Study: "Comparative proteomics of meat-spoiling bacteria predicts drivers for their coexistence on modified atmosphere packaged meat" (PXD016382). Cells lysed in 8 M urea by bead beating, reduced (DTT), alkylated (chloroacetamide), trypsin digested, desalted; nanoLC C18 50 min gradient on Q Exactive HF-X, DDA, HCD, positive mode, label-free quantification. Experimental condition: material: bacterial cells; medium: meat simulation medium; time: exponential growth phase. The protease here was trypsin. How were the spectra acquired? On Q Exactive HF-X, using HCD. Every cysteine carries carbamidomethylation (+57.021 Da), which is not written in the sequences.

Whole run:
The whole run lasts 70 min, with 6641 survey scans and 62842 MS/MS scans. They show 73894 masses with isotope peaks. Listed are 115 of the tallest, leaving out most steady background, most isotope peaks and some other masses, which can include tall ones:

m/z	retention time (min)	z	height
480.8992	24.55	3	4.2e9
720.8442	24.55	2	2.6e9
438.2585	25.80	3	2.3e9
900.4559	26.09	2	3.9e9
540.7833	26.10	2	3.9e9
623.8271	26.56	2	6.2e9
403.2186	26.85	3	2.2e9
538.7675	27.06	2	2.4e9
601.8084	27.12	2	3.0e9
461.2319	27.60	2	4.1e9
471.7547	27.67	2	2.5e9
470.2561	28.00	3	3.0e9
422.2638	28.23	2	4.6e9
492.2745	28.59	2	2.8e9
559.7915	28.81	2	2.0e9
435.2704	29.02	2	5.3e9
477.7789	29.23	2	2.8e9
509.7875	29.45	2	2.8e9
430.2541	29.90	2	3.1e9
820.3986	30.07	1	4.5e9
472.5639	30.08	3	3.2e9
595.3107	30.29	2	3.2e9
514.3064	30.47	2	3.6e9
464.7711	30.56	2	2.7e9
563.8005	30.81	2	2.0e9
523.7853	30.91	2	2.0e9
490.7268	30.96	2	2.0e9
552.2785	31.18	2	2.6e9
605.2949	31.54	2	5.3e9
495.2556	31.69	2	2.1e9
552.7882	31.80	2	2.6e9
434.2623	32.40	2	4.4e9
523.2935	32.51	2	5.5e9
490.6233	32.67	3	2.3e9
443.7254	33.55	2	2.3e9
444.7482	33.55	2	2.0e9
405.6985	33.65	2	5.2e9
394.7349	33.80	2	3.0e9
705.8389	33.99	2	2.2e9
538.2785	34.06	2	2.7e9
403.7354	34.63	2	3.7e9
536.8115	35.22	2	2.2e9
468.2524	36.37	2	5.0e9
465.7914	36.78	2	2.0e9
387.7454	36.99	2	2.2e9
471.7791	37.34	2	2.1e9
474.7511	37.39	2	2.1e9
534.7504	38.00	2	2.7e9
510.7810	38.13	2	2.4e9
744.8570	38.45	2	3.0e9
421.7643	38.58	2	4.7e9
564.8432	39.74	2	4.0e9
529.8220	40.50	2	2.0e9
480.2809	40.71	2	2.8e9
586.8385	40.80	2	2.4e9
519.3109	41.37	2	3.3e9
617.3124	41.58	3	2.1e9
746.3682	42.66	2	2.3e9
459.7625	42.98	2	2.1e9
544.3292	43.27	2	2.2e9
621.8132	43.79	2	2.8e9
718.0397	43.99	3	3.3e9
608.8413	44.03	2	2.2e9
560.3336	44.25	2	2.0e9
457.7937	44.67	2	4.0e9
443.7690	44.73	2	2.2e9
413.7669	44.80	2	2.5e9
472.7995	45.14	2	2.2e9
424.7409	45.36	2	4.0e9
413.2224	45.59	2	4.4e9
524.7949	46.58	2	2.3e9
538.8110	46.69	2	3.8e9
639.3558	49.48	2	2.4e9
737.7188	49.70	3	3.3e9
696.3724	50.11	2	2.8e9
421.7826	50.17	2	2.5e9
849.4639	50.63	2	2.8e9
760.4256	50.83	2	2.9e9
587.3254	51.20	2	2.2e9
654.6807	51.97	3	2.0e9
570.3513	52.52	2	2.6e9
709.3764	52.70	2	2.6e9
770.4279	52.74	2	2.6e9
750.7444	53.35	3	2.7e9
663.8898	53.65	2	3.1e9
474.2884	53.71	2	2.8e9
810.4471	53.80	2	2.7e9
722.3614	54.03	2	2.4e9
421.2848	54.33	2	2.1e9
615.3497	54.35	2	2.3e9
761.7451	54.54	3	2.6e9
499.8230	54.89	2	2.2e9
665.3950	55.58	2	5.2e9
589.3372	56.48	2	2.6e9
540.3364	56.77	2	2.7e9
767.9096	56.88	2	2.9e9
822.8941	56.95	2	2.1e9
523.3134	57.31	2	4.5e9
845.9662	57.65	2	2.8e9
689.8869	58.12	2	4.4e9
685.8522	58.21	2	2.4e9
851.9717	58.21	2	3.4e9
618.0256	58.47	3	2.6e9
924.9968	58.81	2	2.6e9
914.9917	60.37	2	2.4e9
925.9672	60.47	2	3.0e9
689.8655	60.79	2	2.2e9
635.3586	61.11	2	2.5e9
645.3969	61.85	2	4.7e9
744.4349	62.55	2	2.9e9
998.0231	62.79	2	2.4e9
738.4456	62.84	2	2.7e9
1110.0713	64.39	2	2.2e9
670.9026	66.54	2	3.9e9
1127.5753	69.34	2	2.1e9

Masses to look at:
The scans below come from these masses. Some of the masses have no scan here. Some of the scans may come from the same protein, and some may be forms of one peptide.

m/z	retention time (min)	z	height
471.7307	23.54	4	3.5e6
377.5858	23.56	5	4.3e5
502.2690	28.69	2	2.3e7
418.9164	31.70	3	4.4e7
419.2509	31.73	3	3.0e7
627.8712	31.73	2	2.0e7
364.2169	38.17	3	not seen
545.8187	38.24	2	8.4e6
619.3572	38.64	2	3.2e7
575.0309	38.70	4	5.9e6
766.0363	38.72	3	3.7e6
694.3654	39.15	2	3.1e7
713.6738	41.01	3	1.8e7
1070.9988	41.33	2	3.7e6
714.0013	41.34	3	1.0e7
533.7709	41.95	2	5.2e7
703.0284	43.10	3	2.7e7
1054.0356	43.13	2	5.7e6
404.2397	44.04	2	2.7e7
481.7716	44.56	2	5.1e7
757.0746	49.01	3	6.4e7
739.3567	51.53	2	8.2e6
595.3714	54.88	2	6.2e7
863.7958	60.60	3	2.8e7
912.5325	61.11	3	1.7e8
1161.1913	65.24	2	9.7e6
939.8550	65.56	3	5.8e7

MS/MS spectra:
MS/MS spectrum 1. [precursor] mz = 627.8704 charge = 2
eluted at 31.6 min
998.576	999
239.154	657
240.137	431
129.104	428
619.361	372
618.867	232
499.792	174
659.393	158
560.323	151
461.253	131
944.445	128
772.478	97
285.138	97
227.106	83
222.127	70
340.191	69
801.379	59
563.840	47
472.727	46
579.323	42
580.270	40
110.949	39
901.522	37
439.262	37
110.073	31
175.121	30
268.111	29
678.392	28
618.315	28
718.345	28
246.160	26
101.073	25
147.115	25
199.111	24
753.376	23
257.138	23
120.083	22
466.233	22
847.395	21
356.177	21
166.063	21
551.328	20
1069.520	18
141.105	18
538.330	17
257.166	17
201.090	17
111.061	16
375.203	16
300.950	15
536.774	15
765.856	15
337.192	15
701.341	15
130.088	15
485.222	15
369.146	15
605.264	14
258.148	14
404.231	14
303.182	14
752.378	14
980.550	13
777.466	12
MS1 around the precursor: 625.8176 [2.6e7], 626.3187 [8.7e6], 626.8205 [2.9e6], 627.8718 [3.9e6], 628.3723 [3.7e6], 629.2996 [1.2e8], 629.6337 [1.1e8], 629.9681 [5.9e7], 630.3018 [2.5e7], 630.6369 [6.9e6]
Ranked matches:
1. QKPEIVVGTAGR - 99%
Assigned peaks:
ion	m/z
y1	175.121
y3	303.182
y4	404.231
y5	461.253
y6	560.323
y7	659.393
y8	772.478
y9	901.522
y10	998.576
y10++	499.792
y11++	563.840
b2	257.166
b2-H2O	239.154
b2-NH3	240.137
b3-NH3	337.192
b4-NH3	466.233
b5-NH3	579.323
b6-NH3	678.392
b7-NH3	777.466
a1	101.073
precursor-H2O++	618.867
precursor-NH3++	619.361
internal PE-CO	199.111
internal PE	227.106
internal VGT	258.148
internal PEI	340.191
internal PEIV	439.262
internal PEIVV	538.330

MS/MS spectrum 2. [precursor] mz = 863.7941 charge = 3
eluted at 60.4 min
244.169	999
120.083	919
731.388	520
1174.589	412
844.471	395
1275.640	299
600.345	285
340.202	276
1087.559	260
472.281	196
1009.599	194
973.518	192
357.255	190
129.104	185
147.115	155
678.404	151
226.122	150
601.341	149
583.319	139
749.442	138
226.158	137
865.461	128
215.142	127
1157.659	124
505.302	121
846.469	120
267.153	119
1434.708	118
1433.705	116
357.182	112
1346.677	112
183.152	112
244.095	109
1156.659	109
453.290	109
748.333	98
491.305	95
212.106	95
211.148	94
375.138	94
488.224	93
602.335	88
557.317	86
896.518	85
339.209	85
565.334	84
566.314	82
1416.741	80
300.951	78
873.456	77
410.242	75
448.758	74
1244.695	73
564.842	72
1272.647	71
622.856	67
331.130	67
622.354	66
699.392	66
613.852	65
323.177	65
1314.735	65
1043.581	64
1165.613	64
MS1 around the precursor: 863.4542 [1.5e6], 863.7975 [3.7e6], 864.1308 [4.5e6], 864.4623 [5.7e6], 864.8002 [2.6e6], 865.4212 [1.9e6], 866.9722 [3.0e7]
Ranked matches:
1. IPNKPQLAFFSATSNELMQDLPK - 98%
Assigned peaks:
ion	m/z
y1	147.115
y2	244.169
y3	357.255
y4	472.281
y5	600.345
y6	731.388
y7	844.471
y8	973.518
y9	1087.559
y10	1174.589
y11	1275.640
y12	1346.677
y13	1433.705
b2	211.148
b4	453.290
b6	678.404
b9	1009.599
b9++	505.302
b10	1156.659
b11++	622.354
b12	1314.735
b16++	873.456
y1-H2O	129.104
y2-H2O	226.158
y5-NH3	583.319
b13-H2O++	699.392
a2	183.152
internal PN	212.106
internal PQ	226.122
internal NE	244.095
internal SNE	331.130
internal PQL	339.209
internal PNK	340.202
internal NEL	357.182
internal MQD	375.138
internal NELM	488.224
internal PQLAF	557.317
imm F	120.083
b11++ M+1	622.856
b10 M+1	1157.659
y13 M+1	1434.708

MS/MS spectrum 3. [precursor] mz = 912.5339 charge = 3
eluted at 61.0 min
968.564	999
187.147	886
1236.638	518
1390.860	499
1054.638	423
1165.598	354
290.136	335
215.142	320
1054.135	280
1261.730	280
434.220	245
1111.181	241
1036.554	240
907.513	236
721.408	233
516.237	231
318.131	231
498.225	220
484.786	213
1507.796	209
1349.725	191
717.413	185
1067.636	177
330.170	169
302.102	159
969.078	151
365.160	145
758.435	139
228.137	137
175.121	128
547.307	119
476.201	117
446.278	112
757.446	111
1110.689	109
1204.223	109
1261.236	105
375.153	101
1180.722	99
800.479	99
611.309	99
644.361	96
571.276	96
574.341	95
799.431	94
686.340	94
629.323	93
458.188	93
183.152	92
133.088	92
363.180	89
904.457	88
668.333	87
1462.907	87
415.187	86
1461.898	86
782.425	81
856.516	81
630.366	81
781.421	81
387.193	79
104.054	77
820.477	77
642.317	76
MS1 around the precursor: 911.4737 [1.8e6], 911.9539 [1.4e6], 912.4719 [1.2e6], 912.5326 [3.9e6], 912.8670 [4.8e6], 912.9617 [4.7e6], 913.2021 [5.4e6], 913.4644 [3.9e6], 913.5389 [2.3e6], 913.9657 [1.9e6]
Ranked matches:
1. TLDGEIGILPQHAPIIVPLQINEVR - 99%
Assigned peaks:
ion	m/z
y1	175.121
y5	630.366
y8	968.564
y8++	484.786
y9	1067.636
y10	1180.722
y12	1390.860
y13	1461.898
y17++	969.078
y19++	1054.135
y20++	1110.689
y23++	1261.236
b2	215.142
b3	330.170
b4	387.193
b5	516.237
b6	629.323
b7	686.340
b8	799.431
b5-H2O	498.225
b6-H2O	611.309
b7-H2O	668.333
b8-H2O	781.421
a2	187.147
internal IN	228.137
internal DGE	302.102
internal PQH	363.180
internal LDGE	415.187
internal PQHA	434.220
internal PQHAPI	644.361
b8-H2O M+1	782.425
y19++ M+1	1054.638
y23++ M+1	1261.730
y13 M+1	1462.907
Looks chimeric with: MWGTLAEESVFQSIAR/2 at m/z 912.96, with b2 318.131, b3 375.153, y4 446.278, b4 476.201, y5 574.341, y6 721.408, y7 820.477, y8 907.513, y9 1036.554, y10 1165.598, y11 1236.638, y12 1349.725, y14 1507.796

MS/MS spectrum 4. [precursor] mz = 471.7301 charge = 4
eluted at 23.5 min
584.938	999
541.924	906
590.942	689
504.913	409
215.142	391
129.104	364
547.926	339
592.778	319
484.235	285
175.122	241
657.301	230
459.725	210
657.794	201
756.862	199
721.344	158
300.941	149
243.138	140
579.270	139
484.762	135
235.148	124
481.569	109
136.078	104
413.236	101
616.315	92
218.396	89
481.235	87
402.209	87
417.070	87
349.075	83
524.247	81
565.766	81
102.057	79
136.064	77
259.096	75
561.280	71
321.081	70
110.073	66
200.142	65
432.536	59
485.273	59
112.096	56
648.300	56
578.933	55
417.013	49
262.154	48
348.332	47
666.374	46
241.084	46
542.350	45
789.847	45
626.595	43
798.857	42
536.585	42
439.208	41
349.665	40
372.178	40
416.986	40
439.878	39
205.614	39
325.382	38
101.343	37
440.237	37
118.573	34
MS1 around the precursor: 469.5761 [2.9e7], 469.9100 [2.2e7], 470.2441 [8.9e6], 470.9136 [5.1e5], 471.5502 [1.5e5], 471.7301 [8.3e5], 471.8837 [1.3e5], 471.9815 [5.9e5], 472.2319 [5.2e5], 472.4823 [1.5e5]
Ranked matches:
1. IEEAKEHEDRDEIDR - 99%
Assigned peaks:
ion	m/z
y1	175.122
y6++	402.209
y7++	459.725
y8++	524.247
y9++	592.778
y10++	657.301
y11++	721.344
y11+++	481.235
y12++	756.862
y12+++	504.913
y13+++	547.926
y14+++	590.942
b2	243.138
b3	372.178
y10-H2O++	648.300
a2	215.142
imm E	102.057
imm H	110.073
y11+++ M+1	481.569

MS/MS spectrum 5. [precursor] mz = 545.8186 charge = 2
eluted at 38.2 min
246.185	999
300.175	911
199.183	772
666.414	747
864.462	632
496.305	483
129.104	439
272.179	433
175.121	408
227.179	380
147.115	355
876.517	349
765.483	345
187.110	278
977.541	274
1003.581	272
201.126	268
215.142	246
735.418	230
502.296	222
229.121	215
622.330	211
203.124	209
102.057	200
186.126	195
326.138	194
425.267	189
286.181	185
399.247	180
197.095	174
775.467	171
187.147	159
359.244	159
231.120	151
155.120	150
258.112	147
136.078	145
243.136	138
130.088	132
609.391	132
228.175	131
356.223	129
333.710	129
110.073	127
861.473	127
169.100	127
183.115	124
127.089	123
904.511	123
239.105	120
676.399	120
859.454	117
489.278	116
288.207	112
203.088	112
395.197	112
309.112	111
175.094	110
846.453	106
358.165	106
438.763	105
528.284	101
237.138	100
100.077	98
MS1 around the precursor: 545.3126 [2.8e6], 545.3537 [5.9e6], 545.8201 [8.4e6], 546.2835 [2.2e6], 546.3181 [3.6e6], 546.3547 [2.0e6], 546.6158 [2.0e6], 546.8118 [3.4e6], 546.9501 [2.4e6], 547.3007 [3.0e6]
Ranked matches:
1. ILEISEMKK - 99%
Assigned peaks:
ion	m/z
y1	147.115
y5	622.330
y6	735.418
y7	864.462
y8	977.541
y8++	489.278
b2	227.179
b3	356.223
y1-H2O	129.104
y1-NH3	130.088
y7-H2O	846.453
a2	199.183
imm E	102.057

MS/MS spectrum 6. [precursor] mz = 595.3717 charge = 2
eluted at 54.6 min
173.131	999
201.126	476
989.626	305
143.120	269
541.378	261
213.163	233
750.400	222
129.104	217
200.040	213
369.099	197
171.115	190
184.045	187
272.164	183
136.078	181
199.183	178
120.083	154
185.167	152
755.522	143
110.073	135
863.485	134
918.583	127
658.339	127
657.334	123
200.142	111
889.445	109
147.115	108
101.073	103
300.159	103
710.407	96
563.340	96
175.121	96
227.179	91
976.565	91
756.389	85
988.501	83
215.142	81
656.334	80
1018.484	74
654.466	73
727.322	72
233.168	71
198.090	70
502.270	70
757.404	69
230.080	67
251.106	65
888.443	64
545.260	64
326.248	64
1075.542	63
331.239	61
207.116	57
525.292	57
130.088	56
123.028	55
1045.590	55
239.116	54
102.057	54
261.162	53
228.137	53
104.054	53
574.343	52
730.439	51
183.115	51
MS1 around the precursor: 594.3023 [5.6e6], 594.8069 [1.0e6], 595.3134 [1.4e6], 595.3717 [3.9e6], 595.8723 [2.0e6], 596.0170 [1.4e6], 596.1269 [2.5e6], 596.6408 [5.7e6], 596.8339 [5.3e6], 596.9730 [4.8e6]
Ranked matches:
1. TVAYTLPILAK - 99%
Assigned peaks:
ion	m/z
y1	147.115
y3	331.239
y5	541.378
y6	654.466
y8	918.583
y9	989.626
b2	201.126
b3	272.164
y1-H2O	129.104
y1-NH3	130.088
y2-H2O	200.142
b2-H2O	183.115
a2	173.131
imm Y	136.078
Looks chimeric with: LSDYFFAVAR/2 at m/z 594.81, with y1 175.121, y5 563.340, y6 710.407, y8 988.501, y9 1075.542

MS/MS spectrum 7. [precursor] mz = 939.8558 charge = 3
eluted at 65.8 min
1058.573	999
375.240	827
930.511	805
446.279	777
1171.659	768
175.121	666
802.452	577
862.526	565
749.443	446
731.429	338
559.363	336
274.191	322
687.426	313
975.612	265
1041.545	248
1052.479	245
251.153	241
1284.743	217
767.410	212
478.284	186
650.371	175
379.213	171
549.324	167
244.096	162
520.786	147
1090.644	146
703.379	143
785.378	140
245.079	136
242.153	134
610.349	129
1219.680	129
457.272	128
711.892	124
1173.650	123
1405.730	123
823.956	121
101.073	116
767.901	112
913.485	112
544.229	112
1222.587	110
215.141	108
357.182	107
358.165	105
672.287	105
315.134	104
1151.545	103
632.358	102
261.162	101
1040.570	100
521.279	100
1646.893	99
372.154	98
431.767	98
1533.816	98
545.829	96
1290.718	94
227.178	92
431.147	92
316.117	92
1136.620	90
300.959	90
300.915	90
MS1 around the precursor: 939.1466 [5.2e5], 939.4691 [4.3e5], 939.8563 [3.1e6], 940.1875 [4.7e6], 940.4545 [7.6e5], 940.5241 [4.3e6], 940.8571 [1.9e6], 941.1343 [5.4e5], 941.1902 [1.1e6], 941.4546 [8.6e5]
Ranked matches:
1. LHQVATVILDEADQLLQQDQLATVR - 99%
Assigned peaks:
ion	m/z
y1	175.121
y2	274.191
y3	375.240
y4	446.279
y5	559.363
y6	687.426
y7	802.452
y8	930.511
y9	1058.573
y10	1171.659
y11	1284.743
b2	251.153
b3	379.213
b4	478.284
b5	549.324
b6	650.371
b7	749.443
b8	862.526
b8++	431.767
b9	975.612
b10	1090.644
b10++	545.829
b11	1219.680
b11++	610.349
b12	1290.718
b13++	703.379
b14	1533.816
b14++	767.410
b15	1646.893
b15++	823.956
y8-NH3	913.485
y9-H2O	1040.570
y9-NH3	1041.545
y9-H2O++	520.786
y9-NH3++	521.279
b6-H2O	632.358
b7-H2O	731.429
internal IL	227.178
internal QL	242.153
internal DQ	244.096
internal DE	245.079
internal ADQ	315.134
internal DEA	316.117
internal DQL	357.182
internal LDE	358.165
internal QQD	372.154
internal DEAD	431.147
imm Q	101.073

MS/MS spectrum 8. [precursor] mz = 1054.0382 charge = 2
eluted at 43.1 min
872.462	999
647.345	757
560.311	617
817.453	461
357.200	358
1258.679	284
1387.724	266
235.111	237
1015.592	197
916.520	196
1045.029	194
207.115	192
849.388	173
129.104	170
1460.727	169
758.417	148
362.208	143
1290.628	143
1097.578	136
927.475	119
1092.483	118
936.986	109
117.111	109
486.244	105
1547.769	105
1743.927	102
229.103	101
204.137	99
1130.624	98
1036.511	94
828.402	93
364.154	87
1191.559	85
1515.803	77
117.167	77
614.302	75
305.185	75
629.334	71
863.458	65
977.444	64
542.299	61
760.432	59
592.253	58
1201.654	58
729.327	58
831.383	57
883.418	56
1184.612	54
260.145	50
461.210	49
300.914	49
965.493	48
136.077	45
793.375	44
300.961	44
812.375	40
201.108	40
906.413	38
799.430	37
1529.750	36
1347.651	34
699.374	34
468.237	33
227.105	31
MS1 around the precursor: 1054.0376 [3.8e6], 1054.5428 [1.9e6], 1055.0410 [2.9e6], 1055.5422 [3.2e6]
Ranked matches:
1. AYEPMKEGADVVGISPTGTGK - 99%
Assigned peaks:
ion	m/z
y2	204.137
y3	305.185
y4	362.208
y6	560.311
y7	647.345
y8	760.432
y9	817.453
y10	916.520
y11	1015.592
y12	1130.624
y13	1201.654
y14	1258.679
y15	1387.724
y16	1515.803
y16++	758.417
y18	1743.927
y18++	872.462
y19++	936.986
b2	235.111
b3	364.154
b4	461.210
b5	592.253
b7	849.388
b8	906.413
b9	977.444
b10	1092.483
b11	1191.559
b12	1290.628
b13	1347.651
b14	1460.727
b15	1547.769
y1-H2O	129.104
y6-H2O	542.299
y7-H2O	629.334
y18-H2O++	863.458
b7-H2O	831.383
b15-H2O	1529.750
a2	207.115
precursor-H2O++	1045.029
internal PM-CO	201.108
internal EP	227.105
internal PM	229.103
internal MK	260.145
internal PMK	357.200
internal EPMK	486.244
internal PMKEGA	614.302
imm Y	136.077

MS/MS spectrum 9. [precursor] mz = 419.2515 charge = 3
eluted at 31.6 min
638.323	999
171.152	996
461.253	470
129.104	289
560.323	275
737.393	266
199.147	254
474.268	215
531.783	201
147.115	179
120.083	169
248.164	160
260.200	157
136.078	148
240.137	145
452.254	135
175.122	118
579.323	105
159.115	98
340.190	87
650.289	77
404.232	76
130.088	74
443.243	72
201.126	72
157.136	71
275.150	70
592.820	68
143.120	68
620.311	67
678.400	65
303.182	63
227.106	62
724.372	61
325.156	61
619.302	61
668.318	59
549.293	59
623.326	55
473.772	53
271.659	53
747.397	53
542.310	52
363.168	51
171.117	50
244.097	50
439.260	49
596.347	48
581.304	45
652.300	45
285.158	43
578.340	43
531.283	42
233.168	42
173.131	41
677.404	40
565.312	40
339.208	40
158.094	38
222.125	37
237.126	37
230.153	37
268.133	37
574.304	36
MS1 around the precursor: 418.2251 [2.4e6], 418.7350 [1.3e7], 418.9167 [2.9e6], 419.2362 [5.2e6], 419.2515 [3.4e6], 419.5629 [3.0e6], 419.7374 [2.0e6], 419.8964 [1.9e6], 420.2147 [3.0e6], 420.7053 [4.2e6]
Ranked matches:
1. QKPEIVVGTAGR via the M+1 peak - 99%
Assigned peaks:
ion	m/z
y1	175.122
y3	303.182
y4	404.232
y5	461.253
y6	560.323
b5	596.347
y1-NH3	158.094
y5-H2O	443.243
y5-H2O++	222.125
y6-H2O	542.310
y6-H2O++	271.659
b2-NH3	240.137
b2-H2O++	120.083
b5-H2O	578.340
b5-NH3	579.323
b6-H2O	677.404
b6-H2O++	339.208
internal PEI	340.190
internal PEIV	439.260

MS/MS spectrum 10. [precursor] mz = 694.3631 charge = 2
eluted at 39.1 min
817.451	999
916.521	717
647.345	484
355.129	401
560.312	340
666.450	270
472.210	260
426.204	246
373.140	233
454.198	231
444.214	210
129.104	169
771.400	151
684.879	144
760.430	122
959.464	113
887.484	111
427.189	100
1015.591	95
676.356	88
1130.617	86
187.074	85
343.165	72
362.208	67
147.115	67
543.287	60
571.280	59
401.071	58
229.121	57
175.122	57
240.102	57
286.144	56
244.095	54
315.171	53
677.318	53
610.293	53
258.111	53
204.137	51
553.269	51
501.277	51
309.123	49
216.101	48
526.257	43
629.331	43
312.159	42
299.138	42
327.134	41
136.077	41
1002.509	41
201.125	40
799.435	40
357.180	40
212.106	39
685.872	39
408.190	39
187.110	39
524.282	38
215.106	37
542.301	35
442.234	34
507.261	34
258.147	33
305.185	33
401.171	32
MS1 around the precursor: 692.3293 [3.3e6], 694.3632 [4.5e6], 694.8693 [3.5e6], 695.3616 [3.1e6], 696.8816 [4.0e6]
Relative to scan 8, this peptide measures about 719.35 Da lighter. Shared peaks include that scan's y4, y6, y7, y8, y9, y10, y11 and y12. Moved by the same mass: that scan's b10 to 373.140 (b4 here), b11 to 472.210 (b5 here), b12 to 571.280 (b6 here).
Ranked matches:
1. EGADVVGISPTGTGK - 90%
Assigned peaks:
ion	m/z
y1	147.115
y2	204.137
y3	305.185
y4	362.208
y6	560.312
y7	647.345
y8	760.430
y9	817.451
y10	916.521
y11	1015.591
y12	1130.617
b2	187.074
b3	258.111
b4	373.140
b5	472.210
b6	571.280
y1-H2O	129.104
y2-NH3	187.110
y6-H2O	542.301
y6-NH3	543.287
y7-H2O	629.331
y7-H2O++	315.171
y9-H2O	799.435
b3-H2O	240.102
b4-H2O	355.129
b5-H2O	454.198
b6-H2O	553.269
b7-H2O	610.293
a5	444.214
internal IS	201.125
internal DV	215.106
internal GTG	216.101
internal GAD	244.095
internal GIS	258.147
internal ADV	286.144
internal GADV	343.165
internal PTGT	357.180

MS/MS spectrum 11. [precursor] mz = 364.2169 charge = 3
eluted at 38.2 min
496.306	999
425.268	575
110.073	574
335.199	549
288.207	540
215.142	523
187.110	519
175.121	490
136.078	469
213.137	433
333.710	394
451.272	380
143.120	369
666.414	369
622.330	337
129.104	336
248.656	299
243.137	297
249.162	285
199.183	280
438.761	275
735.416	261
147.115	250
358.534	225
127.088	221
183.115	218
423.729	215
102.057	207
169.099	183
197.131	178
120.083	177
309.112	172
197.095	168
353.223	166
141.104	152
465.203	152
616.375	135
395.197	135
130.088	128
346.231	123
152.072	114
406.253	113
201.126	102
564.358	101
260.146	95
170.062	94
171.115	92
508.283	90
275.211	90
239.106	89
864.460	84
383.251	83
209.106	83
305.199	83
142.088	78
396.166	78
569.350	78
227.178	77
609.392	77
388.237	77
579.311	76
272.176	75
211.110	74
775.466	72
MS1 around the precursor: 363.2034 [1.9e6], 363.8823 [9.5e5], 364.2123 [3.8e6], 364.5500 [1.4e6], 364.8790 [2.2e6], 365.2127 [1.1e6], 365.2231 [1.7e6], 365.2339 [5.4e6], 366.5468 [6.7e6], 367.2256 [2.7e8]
The same neutral mass as scan 5, in a different charge state and at about the same time. Recurring here: scan 5's b2, y1, y5, y6 and y7.
Ranked matches:
1. ILEISEMKK - 90%
Assigned peaks:
ion	m/z
y1	147.115
y2	275.211
y3	406.253
y5	622.330
y6	735.416
y7	864.460
b2	227.178
y1-H2O	129.104
y1-NH3	130.088
y7-H2O++	423.729
a2	199.183
imm E	102.057

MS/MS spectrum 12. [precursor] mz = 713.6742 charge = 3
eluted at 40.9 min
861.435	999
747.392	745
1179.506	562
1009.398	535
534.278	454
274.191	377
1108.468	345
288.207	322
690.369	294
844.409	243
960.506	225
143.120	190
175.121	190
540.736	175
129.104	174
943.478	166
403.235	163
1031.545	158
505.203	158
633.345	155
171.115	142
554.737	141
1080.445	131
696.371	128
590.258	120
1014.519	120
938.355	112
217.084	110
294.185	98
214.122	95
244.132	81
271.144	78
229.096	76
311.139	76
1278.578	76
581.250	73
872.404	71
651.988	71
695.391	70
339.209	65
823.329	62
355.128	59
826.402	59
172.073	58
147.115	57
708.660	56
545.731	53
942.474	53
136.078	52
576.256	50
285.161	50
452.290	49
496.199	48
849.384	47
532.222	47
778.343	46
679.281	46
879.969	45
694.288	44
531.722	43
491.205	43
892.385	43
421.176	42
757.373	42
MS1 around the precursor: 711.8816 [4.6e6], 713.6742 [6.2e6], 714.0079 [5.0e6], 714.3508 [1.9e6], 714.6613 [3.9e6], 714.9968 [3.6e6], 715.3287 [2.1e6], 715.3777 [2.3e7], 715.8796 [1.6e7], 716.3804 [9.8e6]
Ranked matches:
1. TDNPEHEDAVAVNGGVMEVR - 99%
Assigned peaks:
ion	m/z
y1	175.121
y2	274.191
y3	403.235
y4	534.278
y5	633.345
y6	690.369
y7	747.392
y8	861.435
y9	960.506
y10	1031.545
b2	217.084
b6	694.288
b7	823.329
b8	938.355
b9	1009.398
b9++	505.203
b10	1108.468
b10++	554.737
b11	1179.506
b11++	590.258
b12	1278.578
y8-NH3	844.409
y9-NH3	943.478
y10-NH3	1014.519
b9-H2O++	496.199
b10-H2O++	545.731
b11-H2O++	581.250
internal AV-CO	143.120
internal AV	171.115
internal NG	172.073
internal VN	214.122
internal NGG	229.096
internal VNG	271.144
internal AVN	285.161
internal PEHEDA	679.281

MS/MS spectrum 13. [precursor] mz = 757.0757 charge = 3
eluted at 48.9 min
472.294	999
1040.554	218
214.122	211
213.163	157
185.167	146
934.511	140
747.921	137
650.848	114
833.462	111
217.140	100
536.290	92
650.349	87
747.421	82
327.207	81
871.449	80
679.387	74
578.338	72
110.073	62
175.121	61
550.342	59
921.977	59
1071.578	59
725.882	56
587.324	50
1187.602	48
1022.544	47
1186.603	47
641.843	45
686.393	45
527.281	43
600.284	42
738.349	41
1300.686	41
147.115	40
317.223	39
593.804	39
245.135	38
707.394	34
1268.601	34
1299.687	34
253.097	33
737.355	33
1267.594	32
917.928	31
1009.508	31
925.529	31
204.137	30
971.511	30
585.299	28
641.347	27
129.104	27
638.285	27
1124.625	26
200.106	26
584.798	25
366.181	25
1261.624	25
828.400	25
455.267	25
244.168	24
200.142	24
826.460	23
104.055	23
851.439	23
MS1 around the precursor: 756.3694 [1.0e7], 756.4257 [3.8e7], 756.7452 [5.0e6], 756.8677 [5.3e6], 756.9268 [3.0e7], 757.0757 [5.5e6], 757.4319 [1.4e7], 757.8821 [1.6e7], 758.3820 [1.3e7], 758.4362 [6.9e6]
Ranked matches:
1. VNIVTPNGLVYDHNANMVVAK via the M+1 peak - 90%
Assigned peaks:
ion	m/z
y1	147.115
y3	317.223
y11	1261.624
y16++	871.449
y17++	921.977
y18++	971.511
b2	214.122
b3	327.207
y1-H2O	129.104
y2-H2O	200.142
imm M	104.055
imm H	110.073

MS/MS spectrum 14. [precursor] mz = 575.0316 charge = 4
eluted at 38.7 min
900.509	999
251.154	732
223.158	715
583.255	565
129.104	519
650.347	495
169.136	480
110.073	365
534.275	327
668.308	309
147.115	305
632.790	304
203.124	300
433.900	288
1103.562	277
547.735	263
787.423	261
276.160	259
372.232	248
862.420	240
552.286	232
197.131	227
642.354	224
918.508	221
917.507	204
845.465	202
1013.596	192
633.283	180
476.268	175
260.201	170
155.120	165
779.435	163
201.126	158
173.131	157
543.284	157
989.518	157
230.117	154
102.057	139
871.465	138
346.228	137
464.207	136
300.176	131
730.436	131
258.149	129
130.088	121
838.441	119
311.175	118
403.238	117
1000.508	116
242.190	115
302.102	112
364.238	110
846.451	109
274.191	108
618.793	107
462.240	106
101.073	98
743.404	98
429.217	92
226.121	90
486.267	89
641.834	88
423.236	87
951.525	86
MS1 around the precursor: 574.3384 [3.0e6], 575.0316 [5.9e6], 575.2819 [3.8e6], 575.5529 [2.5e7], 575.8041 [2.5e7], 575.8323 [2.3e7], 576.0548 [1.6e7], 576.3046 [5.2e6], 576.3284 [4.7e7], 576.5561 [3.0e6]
Ranked matches:
1. RTDNPEHEDAVAVN(+0.98)GGVMEVR via the M+1 peak - 80%
Assigned peaks:
ion	m/z
y2	274.191
y3	403.238
y4	534.275
y8	862.420
b9++	547.735
b10++	583.255
b11++	632.790
b12++	668.308
imm E	102.057
imm H	110.073

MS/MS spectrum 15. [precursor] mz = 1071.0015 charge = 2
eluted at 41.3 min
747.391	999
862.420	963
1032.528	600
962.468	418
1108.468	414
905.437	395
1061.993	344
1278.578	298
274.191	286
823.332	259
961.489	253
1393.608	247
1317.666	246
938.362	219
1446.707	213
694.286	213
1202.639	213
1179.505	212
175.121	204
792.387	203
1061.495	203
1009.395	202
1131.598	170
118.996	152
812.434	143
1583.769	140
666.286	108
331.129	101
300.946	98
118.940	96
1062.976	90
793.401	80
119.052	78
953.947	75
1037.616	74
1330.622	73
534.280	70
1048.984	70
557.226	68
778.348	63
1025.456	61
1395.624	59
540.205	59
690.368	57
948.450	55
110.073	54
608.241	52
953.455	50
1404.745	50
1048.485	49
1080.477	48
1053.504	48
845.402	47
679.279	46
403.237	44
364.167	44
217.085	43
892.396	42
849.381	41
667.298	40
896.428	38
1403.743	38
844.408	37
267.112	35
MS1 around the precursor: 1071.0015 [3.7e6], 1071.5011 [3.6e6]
Ranked matches:
1. TDNPEHEDAVAVN(+0.98)GGVMEVR via the M+1 peak - 90%
Assigned peaks:
ion	m/z
y1	175.121
y2	274.191
y3	403.237
y4	534.280
y6	690.368
y7	747.391
y8	862.420
y9	961.489
y10	1032.528
y11	1131.598
y12	1202.639
y13	1317.666
y14	1446.707
y15	1583.769
y15++	792.387
y17++	905.437
y18++	962.468
b2	217.085
b3	331.129
b5	557.226
b6	694.286
b7	823.332
b8	938.362
b9	1009.395
b10	1108.468
b11	1179.505
b12	1278.578
b13	1393.608
y8-H2O	844.408
y17-H2O++	896.428
y18-H2O++	953.455
y18-NH3++	953.947
b5-NH3	540.205
a10	1080.477
precursor-H2O++	1061.495
precursor-NH3++	1061.993
internal EH	267.112
internal PEH	364.167
internal PEHED	608.241
internal PEHEDA	679.279
imm H	110.073

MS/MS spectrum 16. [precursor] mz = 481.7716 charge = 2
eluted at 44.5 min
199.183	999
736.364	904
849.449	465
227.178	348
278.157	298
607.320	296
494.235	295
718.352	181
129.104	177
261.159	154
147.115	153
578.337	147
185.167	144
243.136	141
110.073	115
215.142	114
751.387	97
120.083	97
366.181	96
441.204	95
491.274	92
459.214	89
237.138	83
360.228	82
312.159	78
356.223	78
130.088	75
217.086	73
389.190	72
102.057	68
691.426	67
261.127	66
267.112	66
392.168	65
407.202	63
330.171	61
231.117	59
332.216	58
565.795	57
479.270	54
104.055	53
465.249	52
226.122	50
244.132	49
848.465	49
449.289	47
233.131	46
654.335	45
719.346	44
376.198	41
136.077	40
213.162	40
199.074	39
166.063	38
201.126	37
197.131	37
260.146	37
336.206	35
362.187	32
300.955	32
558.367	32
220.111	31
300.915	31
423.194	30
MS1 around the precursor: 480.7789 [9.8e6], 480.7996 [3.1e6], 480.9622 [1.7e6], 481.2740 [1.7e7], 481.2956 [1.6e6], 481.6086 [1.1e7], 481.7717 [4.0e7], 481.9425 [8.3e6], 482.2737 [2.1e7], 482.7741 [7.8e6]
Against scan 5, this peptide measures about 128.09 Da lighter. Recurring here: that scan's b2, b3 and y1. Moved by the same mass: that scan's y5 to 494.235 (y4 here), y6 to 607.320 (y5 here), y7 to 736.364 (y6 here), y8 to 849.449 (y7 here).
Ranked matches:
1. ILEISEMK - 99%
Assigned peaks:
ion	m/z
y1	147.115
y2	278.157
y3	407.202
y4	494.235
y5	607.320
y6	736.364
y7	849.449
b2	227.178
b3	356.223
y1-H2O	129.104
y1-NH3	130.088
y2-H2O	260.146
y2-NH3	261.127
y3-H2O	389.190
y6-H2O	718.352
a2	199.183
internal SE-H2O	199.074
internal IS	201.126
internal LE-CO	215.142
internal SE	217.086
internal LE	243.136
internal EIS-H2O	312.159
internal EIS	330.171
internal EISE	459.214
imm E	102.057
imm M	104.055

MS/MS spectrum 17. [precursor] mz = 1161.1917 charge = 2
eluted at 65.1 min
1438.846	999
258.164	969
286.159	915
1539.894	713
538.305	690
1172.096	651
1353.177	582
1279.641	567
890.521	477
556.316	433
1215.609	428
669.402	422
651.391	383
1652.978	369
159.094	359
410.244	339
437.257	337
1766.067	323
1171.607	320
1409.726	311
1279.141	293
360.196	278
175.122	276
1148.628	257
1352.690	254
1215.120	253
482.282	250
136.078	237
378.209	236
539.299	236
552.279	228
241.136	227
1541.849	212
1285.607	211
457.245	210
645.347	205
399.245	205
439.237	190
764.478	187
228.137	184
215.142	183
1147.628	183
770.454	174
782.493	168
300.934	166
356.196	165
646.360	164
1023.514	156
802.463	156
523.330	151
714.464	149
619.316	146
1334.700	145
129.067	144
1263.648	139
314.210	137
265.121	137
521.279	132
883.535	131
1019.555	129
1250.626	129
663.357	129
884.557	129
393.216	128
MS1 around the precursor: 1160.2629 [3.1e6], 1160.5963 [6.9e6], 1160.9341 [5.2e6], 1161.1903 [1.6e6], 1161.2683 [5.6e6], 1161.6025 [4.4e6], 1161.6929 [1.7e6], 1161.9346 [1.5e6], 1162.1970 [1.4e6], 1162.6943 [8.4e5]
Ranked matches:
1. GGLQTVIITPSQELAVQVAAVVK - 90%
Assigned peaks:
ion	m/z
y7	714.464
y14	1438.846
y15	1539.894
y15++	770.454
y16	1652.978
y17	1766.067
b3	228.137
b4	356.196
b5	457.245
b6	556.316
b7	669.402
b8	782.493
b9	883.535
b5-H2O	439.237
b6-H2O	538.305
b7-H2O	651.391
b8-H2O	764.478
internal TVI	314.210

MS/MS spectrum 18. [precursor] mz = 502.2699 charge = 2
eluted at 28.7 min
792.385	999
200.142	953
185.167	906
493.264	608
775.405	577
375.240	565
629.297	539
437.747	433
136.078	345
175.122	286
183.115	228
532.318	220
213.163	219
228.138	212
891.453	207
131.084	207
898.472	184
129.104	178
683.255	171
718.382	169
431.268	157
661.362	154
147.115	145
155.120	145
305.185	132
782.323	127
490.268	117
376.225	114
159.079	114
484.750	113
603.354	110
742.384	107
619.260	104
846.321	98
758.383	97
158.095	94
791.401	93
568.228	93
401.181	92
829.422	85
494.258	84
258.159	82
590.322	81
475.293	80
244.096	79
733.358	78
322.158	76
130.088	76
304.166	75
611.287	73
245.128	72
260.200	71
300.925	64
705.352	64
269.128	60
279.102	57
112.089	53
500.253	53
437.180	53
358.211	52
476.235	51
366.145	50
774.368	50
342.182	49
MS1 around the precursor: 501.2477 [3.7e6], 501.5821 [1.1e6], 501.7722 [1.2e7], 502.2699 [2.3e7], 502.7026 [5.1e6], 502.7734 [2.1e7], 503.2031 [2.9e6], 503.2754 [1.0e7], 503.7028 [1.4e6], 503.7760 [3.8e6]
Ranked matches:
1. ERDIDLSR - 99%
Assigned peaks:
ion	m/z
y1	175.122
y3	375.240
y4	490.268
y5	603.354
y6	718.382
y7++	437.747
b3	401.181
b5	629.297
b6	742.384
b7	829.422
y1-NH3	158.095
y2-NH3	245.128
y3-NH3	358.211
b2-NH3	269.128
b5-H2O	611.287
a2	258.159
precursor-H2O++	493.264
internal RDID	500.253
imm R-NH3	112.089
Looks chimeric with: IVSDDVAGTK/2 at m/z 502.77, with y1 147.115, b2 213.163, y3 305.185, y4 376.225, y5 475.293, y6 590.322, y7 705.352, y8 792.385, y9 891.453

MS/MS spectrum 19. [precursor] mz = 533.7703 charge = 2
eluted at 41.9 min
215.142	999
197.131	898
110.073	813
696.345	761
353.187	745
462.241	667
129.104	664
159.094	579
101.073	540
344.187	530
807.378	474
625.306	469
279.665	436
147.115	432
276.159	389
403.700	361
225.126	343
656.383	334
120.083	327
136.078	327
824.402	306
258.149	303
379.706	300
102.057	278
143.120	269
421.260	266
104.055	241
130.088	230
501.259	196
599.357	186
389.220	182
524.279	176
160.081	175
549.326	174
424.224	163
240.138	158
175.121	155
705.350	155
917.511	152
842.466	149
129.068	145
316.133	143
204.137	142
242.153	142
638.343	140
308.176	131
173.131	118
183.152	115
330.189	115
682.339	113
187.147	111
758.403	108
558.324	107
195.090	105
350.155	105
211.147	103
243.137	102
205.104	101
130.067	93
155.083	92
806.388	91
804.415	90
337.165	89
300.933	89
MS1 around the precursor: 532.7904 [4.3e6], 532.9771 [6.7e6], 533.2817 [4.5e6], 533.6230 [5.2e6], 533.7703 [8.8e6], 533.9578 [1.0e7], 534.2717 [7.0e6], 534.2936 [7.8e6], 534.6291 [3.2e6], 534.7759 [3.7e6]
Ranked matches:
1. ELQAYWEK - 99%
Assigned peaks:
ion	m/z
y1	147.115
y2	276.159
y3	462.241
y4	625.306
y5	696.345
y6	824.402
b2	243.137
y1-H2O	129.104
y1-NH3	130.088
y2-H2O	258.149
y6-H2O	806.388
y6-NH3	807.378
y6-H2O++	403.700
b2-H2O	225.126
b3-H2O	353.187
b4-H2O	424.224
a1	102.057
a2	215.142
internal LQ	242.153
internal WE	316.133
internal YW	350.155
imm Q	101.073
imm Y	136.078
imm W	159.094
Looks chimeric with: MTAQHILVADEATAK/3 at m/z 533.62, with b6 682.339, y7 705.350, y8 804.415, y9 917.511

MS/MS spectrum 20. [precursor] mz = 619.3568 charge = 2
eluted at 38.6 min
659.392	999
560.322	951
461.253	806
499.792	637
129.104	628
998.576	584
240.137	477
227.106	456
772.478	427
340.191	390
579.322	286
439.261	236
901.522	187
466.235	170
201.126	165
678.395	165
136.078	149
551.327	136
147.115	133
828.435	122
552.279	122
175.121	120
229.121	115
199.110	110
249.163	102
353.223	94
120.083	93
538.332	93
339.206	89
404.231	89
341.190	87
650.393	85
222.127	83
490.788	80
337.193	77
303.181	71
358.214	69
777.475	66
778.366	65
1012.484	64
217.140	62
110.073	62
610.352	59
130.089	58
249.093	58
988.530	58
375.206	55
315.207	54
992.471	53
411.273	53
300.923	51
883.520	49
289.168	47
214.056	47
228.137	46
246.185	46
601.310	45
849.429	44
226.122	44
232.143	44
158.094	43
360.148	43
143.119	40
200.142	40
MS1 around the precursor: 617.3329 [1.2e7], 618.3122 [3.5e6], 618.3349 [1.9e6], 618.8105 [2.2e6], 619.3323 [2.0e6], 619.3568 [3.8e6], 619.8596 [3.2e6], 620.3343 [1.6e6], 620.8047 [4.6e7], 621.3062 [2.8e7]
Relative to scan 1, the neutral mass is about 17.03 Da lighter. The peaks in common include scan 1's y4, y5, y6, y7, y8, y9, y10 and y10++. Shifted by that mass: that scan's b2 to 240.137.
Ranked matches:
1. (-17.03)-QKPEIVVGTAGR - 99%
Assigned peaks:
ion	m/z
y1	175.121
y2	232.143
y3	303.181
y4	404.231
y5	461.253
y6	560.322
y7	659.392
y8	772.478
y9	901.522
y10	998.576
y10++	499.792
b2	240.137
b3	337.193
b4	466.235
b5	579.322
b6	678.395
y1-NH3	158.094
y10-H2O++	490.788
b2-H2O	222.127
a5	551.327
a6	650.393
precursor-H2O++	610.352
internal PE-CO	199.110
internal PE	227.106
internal PEI	340.191
internal PEIV	439.261
internal PEIVV	538.332

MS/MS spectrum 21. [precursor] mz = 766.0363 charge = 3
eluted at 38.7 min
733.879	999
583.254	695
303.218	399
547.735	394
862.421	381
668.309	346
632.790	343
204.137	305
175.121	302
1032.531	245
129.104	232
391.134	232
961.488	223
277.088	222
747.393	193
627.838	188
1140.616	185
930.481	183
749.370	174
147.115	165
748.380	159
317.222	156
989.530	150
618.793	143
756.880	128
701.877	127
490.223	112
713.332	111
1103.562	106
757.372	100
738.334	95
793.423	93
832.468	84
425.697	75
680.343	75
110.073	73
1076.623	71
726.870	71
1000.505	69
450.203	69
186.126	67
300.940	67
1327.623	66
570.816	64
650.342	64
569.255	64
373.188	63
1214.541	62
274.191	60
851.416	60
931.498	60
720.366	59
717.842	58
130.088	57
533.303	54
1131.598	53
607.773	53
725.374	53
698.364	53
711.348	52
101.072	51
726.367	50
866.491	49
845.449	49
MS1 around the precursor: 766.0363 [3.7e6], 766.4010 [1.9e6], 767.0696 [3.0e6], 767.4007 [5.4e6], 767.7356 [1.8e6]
Relative to scan 12, the neutral mass is about 157.09 Da heavier. Recurring here: that scan's y1, y2 and y7.
Ranked matches:
1. RTDNPEHEDAVAVN(+0.98)GGVMEVR - 90%
Assigned peaks:
ion	m/z
y1	175.121
y2	274.191
y7	747.393
y8	862.421
y9	961.488
y10	1032.531
y11	1131.598
b3	373.188
b6	713.332
b7++	425.697
b8++	490.223
b9++	547.735
b10++	583.254
b11++	632.790
b12++	668.309
b13++	717.842
imm H	110.073

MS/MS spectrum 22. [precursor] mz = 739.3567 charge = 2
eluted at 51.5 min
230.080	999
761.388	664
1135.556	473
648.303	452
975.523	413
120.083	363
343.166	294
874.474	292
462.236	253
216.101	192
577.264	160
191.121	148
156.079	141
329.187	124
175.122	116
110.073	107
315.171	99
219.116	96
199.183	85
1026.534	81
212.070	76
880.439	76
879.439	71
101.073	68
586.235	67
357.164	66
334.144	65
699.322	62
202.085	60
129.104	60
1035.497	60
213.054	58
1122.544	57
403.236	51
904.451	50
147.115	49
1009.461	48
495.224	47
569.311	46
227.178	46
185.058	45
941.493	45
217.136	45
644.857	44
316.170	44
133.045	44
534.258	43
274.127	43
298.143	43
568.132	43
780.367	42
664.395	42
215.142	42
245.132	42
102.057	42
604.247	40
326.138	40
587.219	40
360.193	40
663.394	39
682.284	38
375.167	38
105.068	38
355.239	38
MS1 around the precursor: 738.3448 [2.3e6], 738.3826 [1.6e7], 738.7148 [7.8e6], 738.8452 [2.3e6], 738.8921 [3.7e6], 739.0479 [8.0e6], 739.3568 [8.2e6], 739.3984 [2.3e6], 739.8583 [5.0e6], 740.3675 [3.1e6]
Ranked matches:
1. DNICTIIADSAER - 90%
Assigned peaks:
ion	m/z
y1	175.122
y4	462.236
y5	577.264
y6	648.303
y7	761.388
y8	874.474
y9	975.523
y10	1135.556
b2	230.080
b3	343.166
b5	604.247
b2-H2O	212.070
b2-NH3	213.054
b3-NH3	326.138
b5-H2O	586.235
b5-NH3	587.219
b6-H2O	699.322
a2	202.085
a3	315.171
internal II-CO	199.183
internal TI	215.142
internal II	227.178
internal IC	274.127
imm E	102.057
imm C(cam)	133.045

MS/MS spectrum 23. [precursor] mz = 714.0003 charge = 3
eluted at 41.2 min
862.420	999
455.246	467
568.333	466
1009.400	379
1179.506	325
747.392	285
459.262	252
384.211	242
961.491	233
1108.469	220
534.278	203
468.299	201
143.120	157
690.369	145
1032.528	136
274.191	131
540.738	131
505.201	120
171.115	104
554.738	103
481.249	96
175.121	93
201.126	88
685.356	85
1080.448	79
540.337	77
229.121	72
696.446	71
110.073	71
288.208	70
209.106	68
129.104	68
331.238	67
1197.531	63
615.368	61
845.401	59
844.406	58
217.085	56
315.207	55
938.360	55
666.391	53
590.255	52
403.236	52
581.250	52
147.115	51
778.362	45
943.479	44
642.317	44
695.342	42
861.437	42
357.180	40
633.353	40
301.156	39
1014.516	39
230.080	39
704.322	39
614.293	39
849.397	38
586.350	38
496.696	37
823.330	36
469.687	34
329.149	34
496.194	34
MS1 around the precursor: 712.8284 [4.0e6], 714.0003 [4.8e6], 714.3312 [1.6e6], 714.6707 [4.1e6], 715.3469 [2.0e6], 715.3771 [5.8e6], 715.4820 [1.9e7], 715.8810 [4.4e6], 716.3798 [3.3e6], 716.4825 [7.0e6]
Compared with scan 12, this peptide measures about 0.98 Da heavier. Shared peaks include scan 12's b11++, y1, y2, y3, y4, y5, y6 and y7. Shifted by that mass: that scan's y8 to 862.420, y9 to 961.491, y10 to 1032.528.
Ranked matches:
1. TDNPEHEDAVAVN(+0.98)GGVMEVR - 99%
Assigned peaks:
ion	m/z
y1	175.121
y2	274.191
y3	403.236
y4	534.278
y5	633.353
y6	690.369
y7	747.392
y8	862.420
y9	961.491
y9++	481.249
y10	1032.528
b2	217.085
b7	823.330
b8	938.360
b8++	469.687
b9	1009.400
b9++	505.201
b10	1108.469
b10++	554.738
b11	1179.506
b11++	590.255
y8-H2O	844.406
y8-NH3	845.401
y9-H2O	943.479
y10-H2O	1014.516
b9-H2O++	496.194
b11-H2O++	581.250
internal AV-CO	143.120
internal AV	171.115
internal EV-CO	201.126
internal EV	229.121
internal DN	230.080
internal VN(+0.98)GG	329.149
internal DAVA	357.180
imm H	110.073
b9-H2O++ M+1	496.696

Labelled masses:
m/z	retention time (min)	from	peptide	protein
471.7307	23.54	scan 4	IEEAKEHEDRDEIDR	atpC
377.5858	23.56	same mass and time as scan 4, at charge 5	IEEAKEHEDRDEIDR	atpC
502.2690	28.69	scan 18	ERDIDLSR	atpC
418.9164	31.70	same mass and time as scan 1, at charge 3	QKPEIVVGTAGR	DEAD/DEAH box helicase (A0AAW9K1C6)
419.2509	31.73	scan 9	QKPEIVVGTAGR via the M+1 peak	DEAD/DEAH box helicase (A0AAW9K1C6)
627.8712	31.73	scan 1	QKPEIVVGTAGR	DEAD/DEAH box helicase (A0AAW9K1C6)
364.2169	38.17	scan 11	ILEISEMKK	DEAD/DEAH box helicase (A0AAW9K1C6)
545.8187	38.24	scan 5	ILEISEMKK	DEAD/DEAH box helicase (A0AAW9K1C6)
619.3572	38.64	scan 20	(-17.03)-QKPEIVVGTAGR	DEAD/DEAH box helicase (A0AAW9K1C6)
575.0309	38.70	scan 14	RTDNPEHEDAVAVN(+0.98)GGVMEVR via the M+1 peak (uncertain)	atpC, if the peptide is right
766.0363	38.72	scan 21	RTDNPEHEDAVAVN(+0.98)GGVMEVR	atpC
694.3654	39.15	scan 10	EGADVVGISPTGTGK	DEAD/DEAH box helicase (A0AAW9K1C6)
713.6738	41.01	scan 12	TDNPEHEDAVAVNGGVMEVR	atpC
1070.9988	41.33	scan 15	TDNPEHEDAVAVN(+0.98)GGVMEVR via the M+1 peak	atpC
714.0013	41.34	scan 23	TDNPEHEDAVAVN(+0.98)GGVMEVR	atpC
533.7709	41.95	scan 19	ELQAYWEK	DEAD/DEAH box helicase (A0AAW9K1C6)
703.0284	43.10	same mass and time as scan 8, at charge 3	AYEPMKEGADVVGISPTGTGK	DEAD/DEAH box helicase (A0AAW9K1C6)
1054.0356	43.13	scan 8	AYEPMKEGADVVGISPTGTGK	DEAD/DEAH box helicase (A0AAW9K1C6)
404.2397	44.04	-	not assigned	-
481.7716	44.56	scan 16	ILEISEMK	DEAD/DEAH box helicase (A0AAW9K1C6)
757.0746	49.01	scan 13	VNIVTPNGLVYDHNANMVVAK via the M+1 peak	atpC
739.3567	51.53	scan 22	DNICTIIADSAER	atpC
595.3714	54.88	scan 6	TVAYTLPILAK	DEAD/DEAH box helicase (A0AAW9K1C6)
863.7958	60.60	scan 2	IPNKPQLAFFSATSNELMQDLPK	DEAD/DEAH box helicase (A0AAW9K1C6)
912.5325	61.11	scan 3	TLDGEIGILPQHAPIIVPLQINEVR	atpC
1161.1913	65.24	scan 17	GGLQTVIITPSQELAVQVAAVVK	DEAD/DEAH box helicase (A0AAW9K1C6)
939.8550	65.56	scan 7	LHQVATVILDEADQLLQQDQLATVR	DEAD/DEAH box helicase (A0AAW9K1C6)

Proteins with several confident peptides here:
- Scans 1, 2, 5, 6, 7, 8, 9, 10, 11, 16, 17, 19 and 20: 10 peptides of DEAD/DEAH box helicase (RAK27_08325, A0AAW9K1C6). These scans cover residues 7-14, 27-58, 63-85, 113-133, 136-160 and 166-188 of its 429 residues.
- Scans 3, 4, 12, 13, 15, 18, 21, 22 and 23: 7 peptides of ATP synthase epsilon chain (atpC, A0AAW9JPK5). These scans cover residues 6-51, 54-95 and 107-121 of its 140 residues. Scan 14 may belong here too.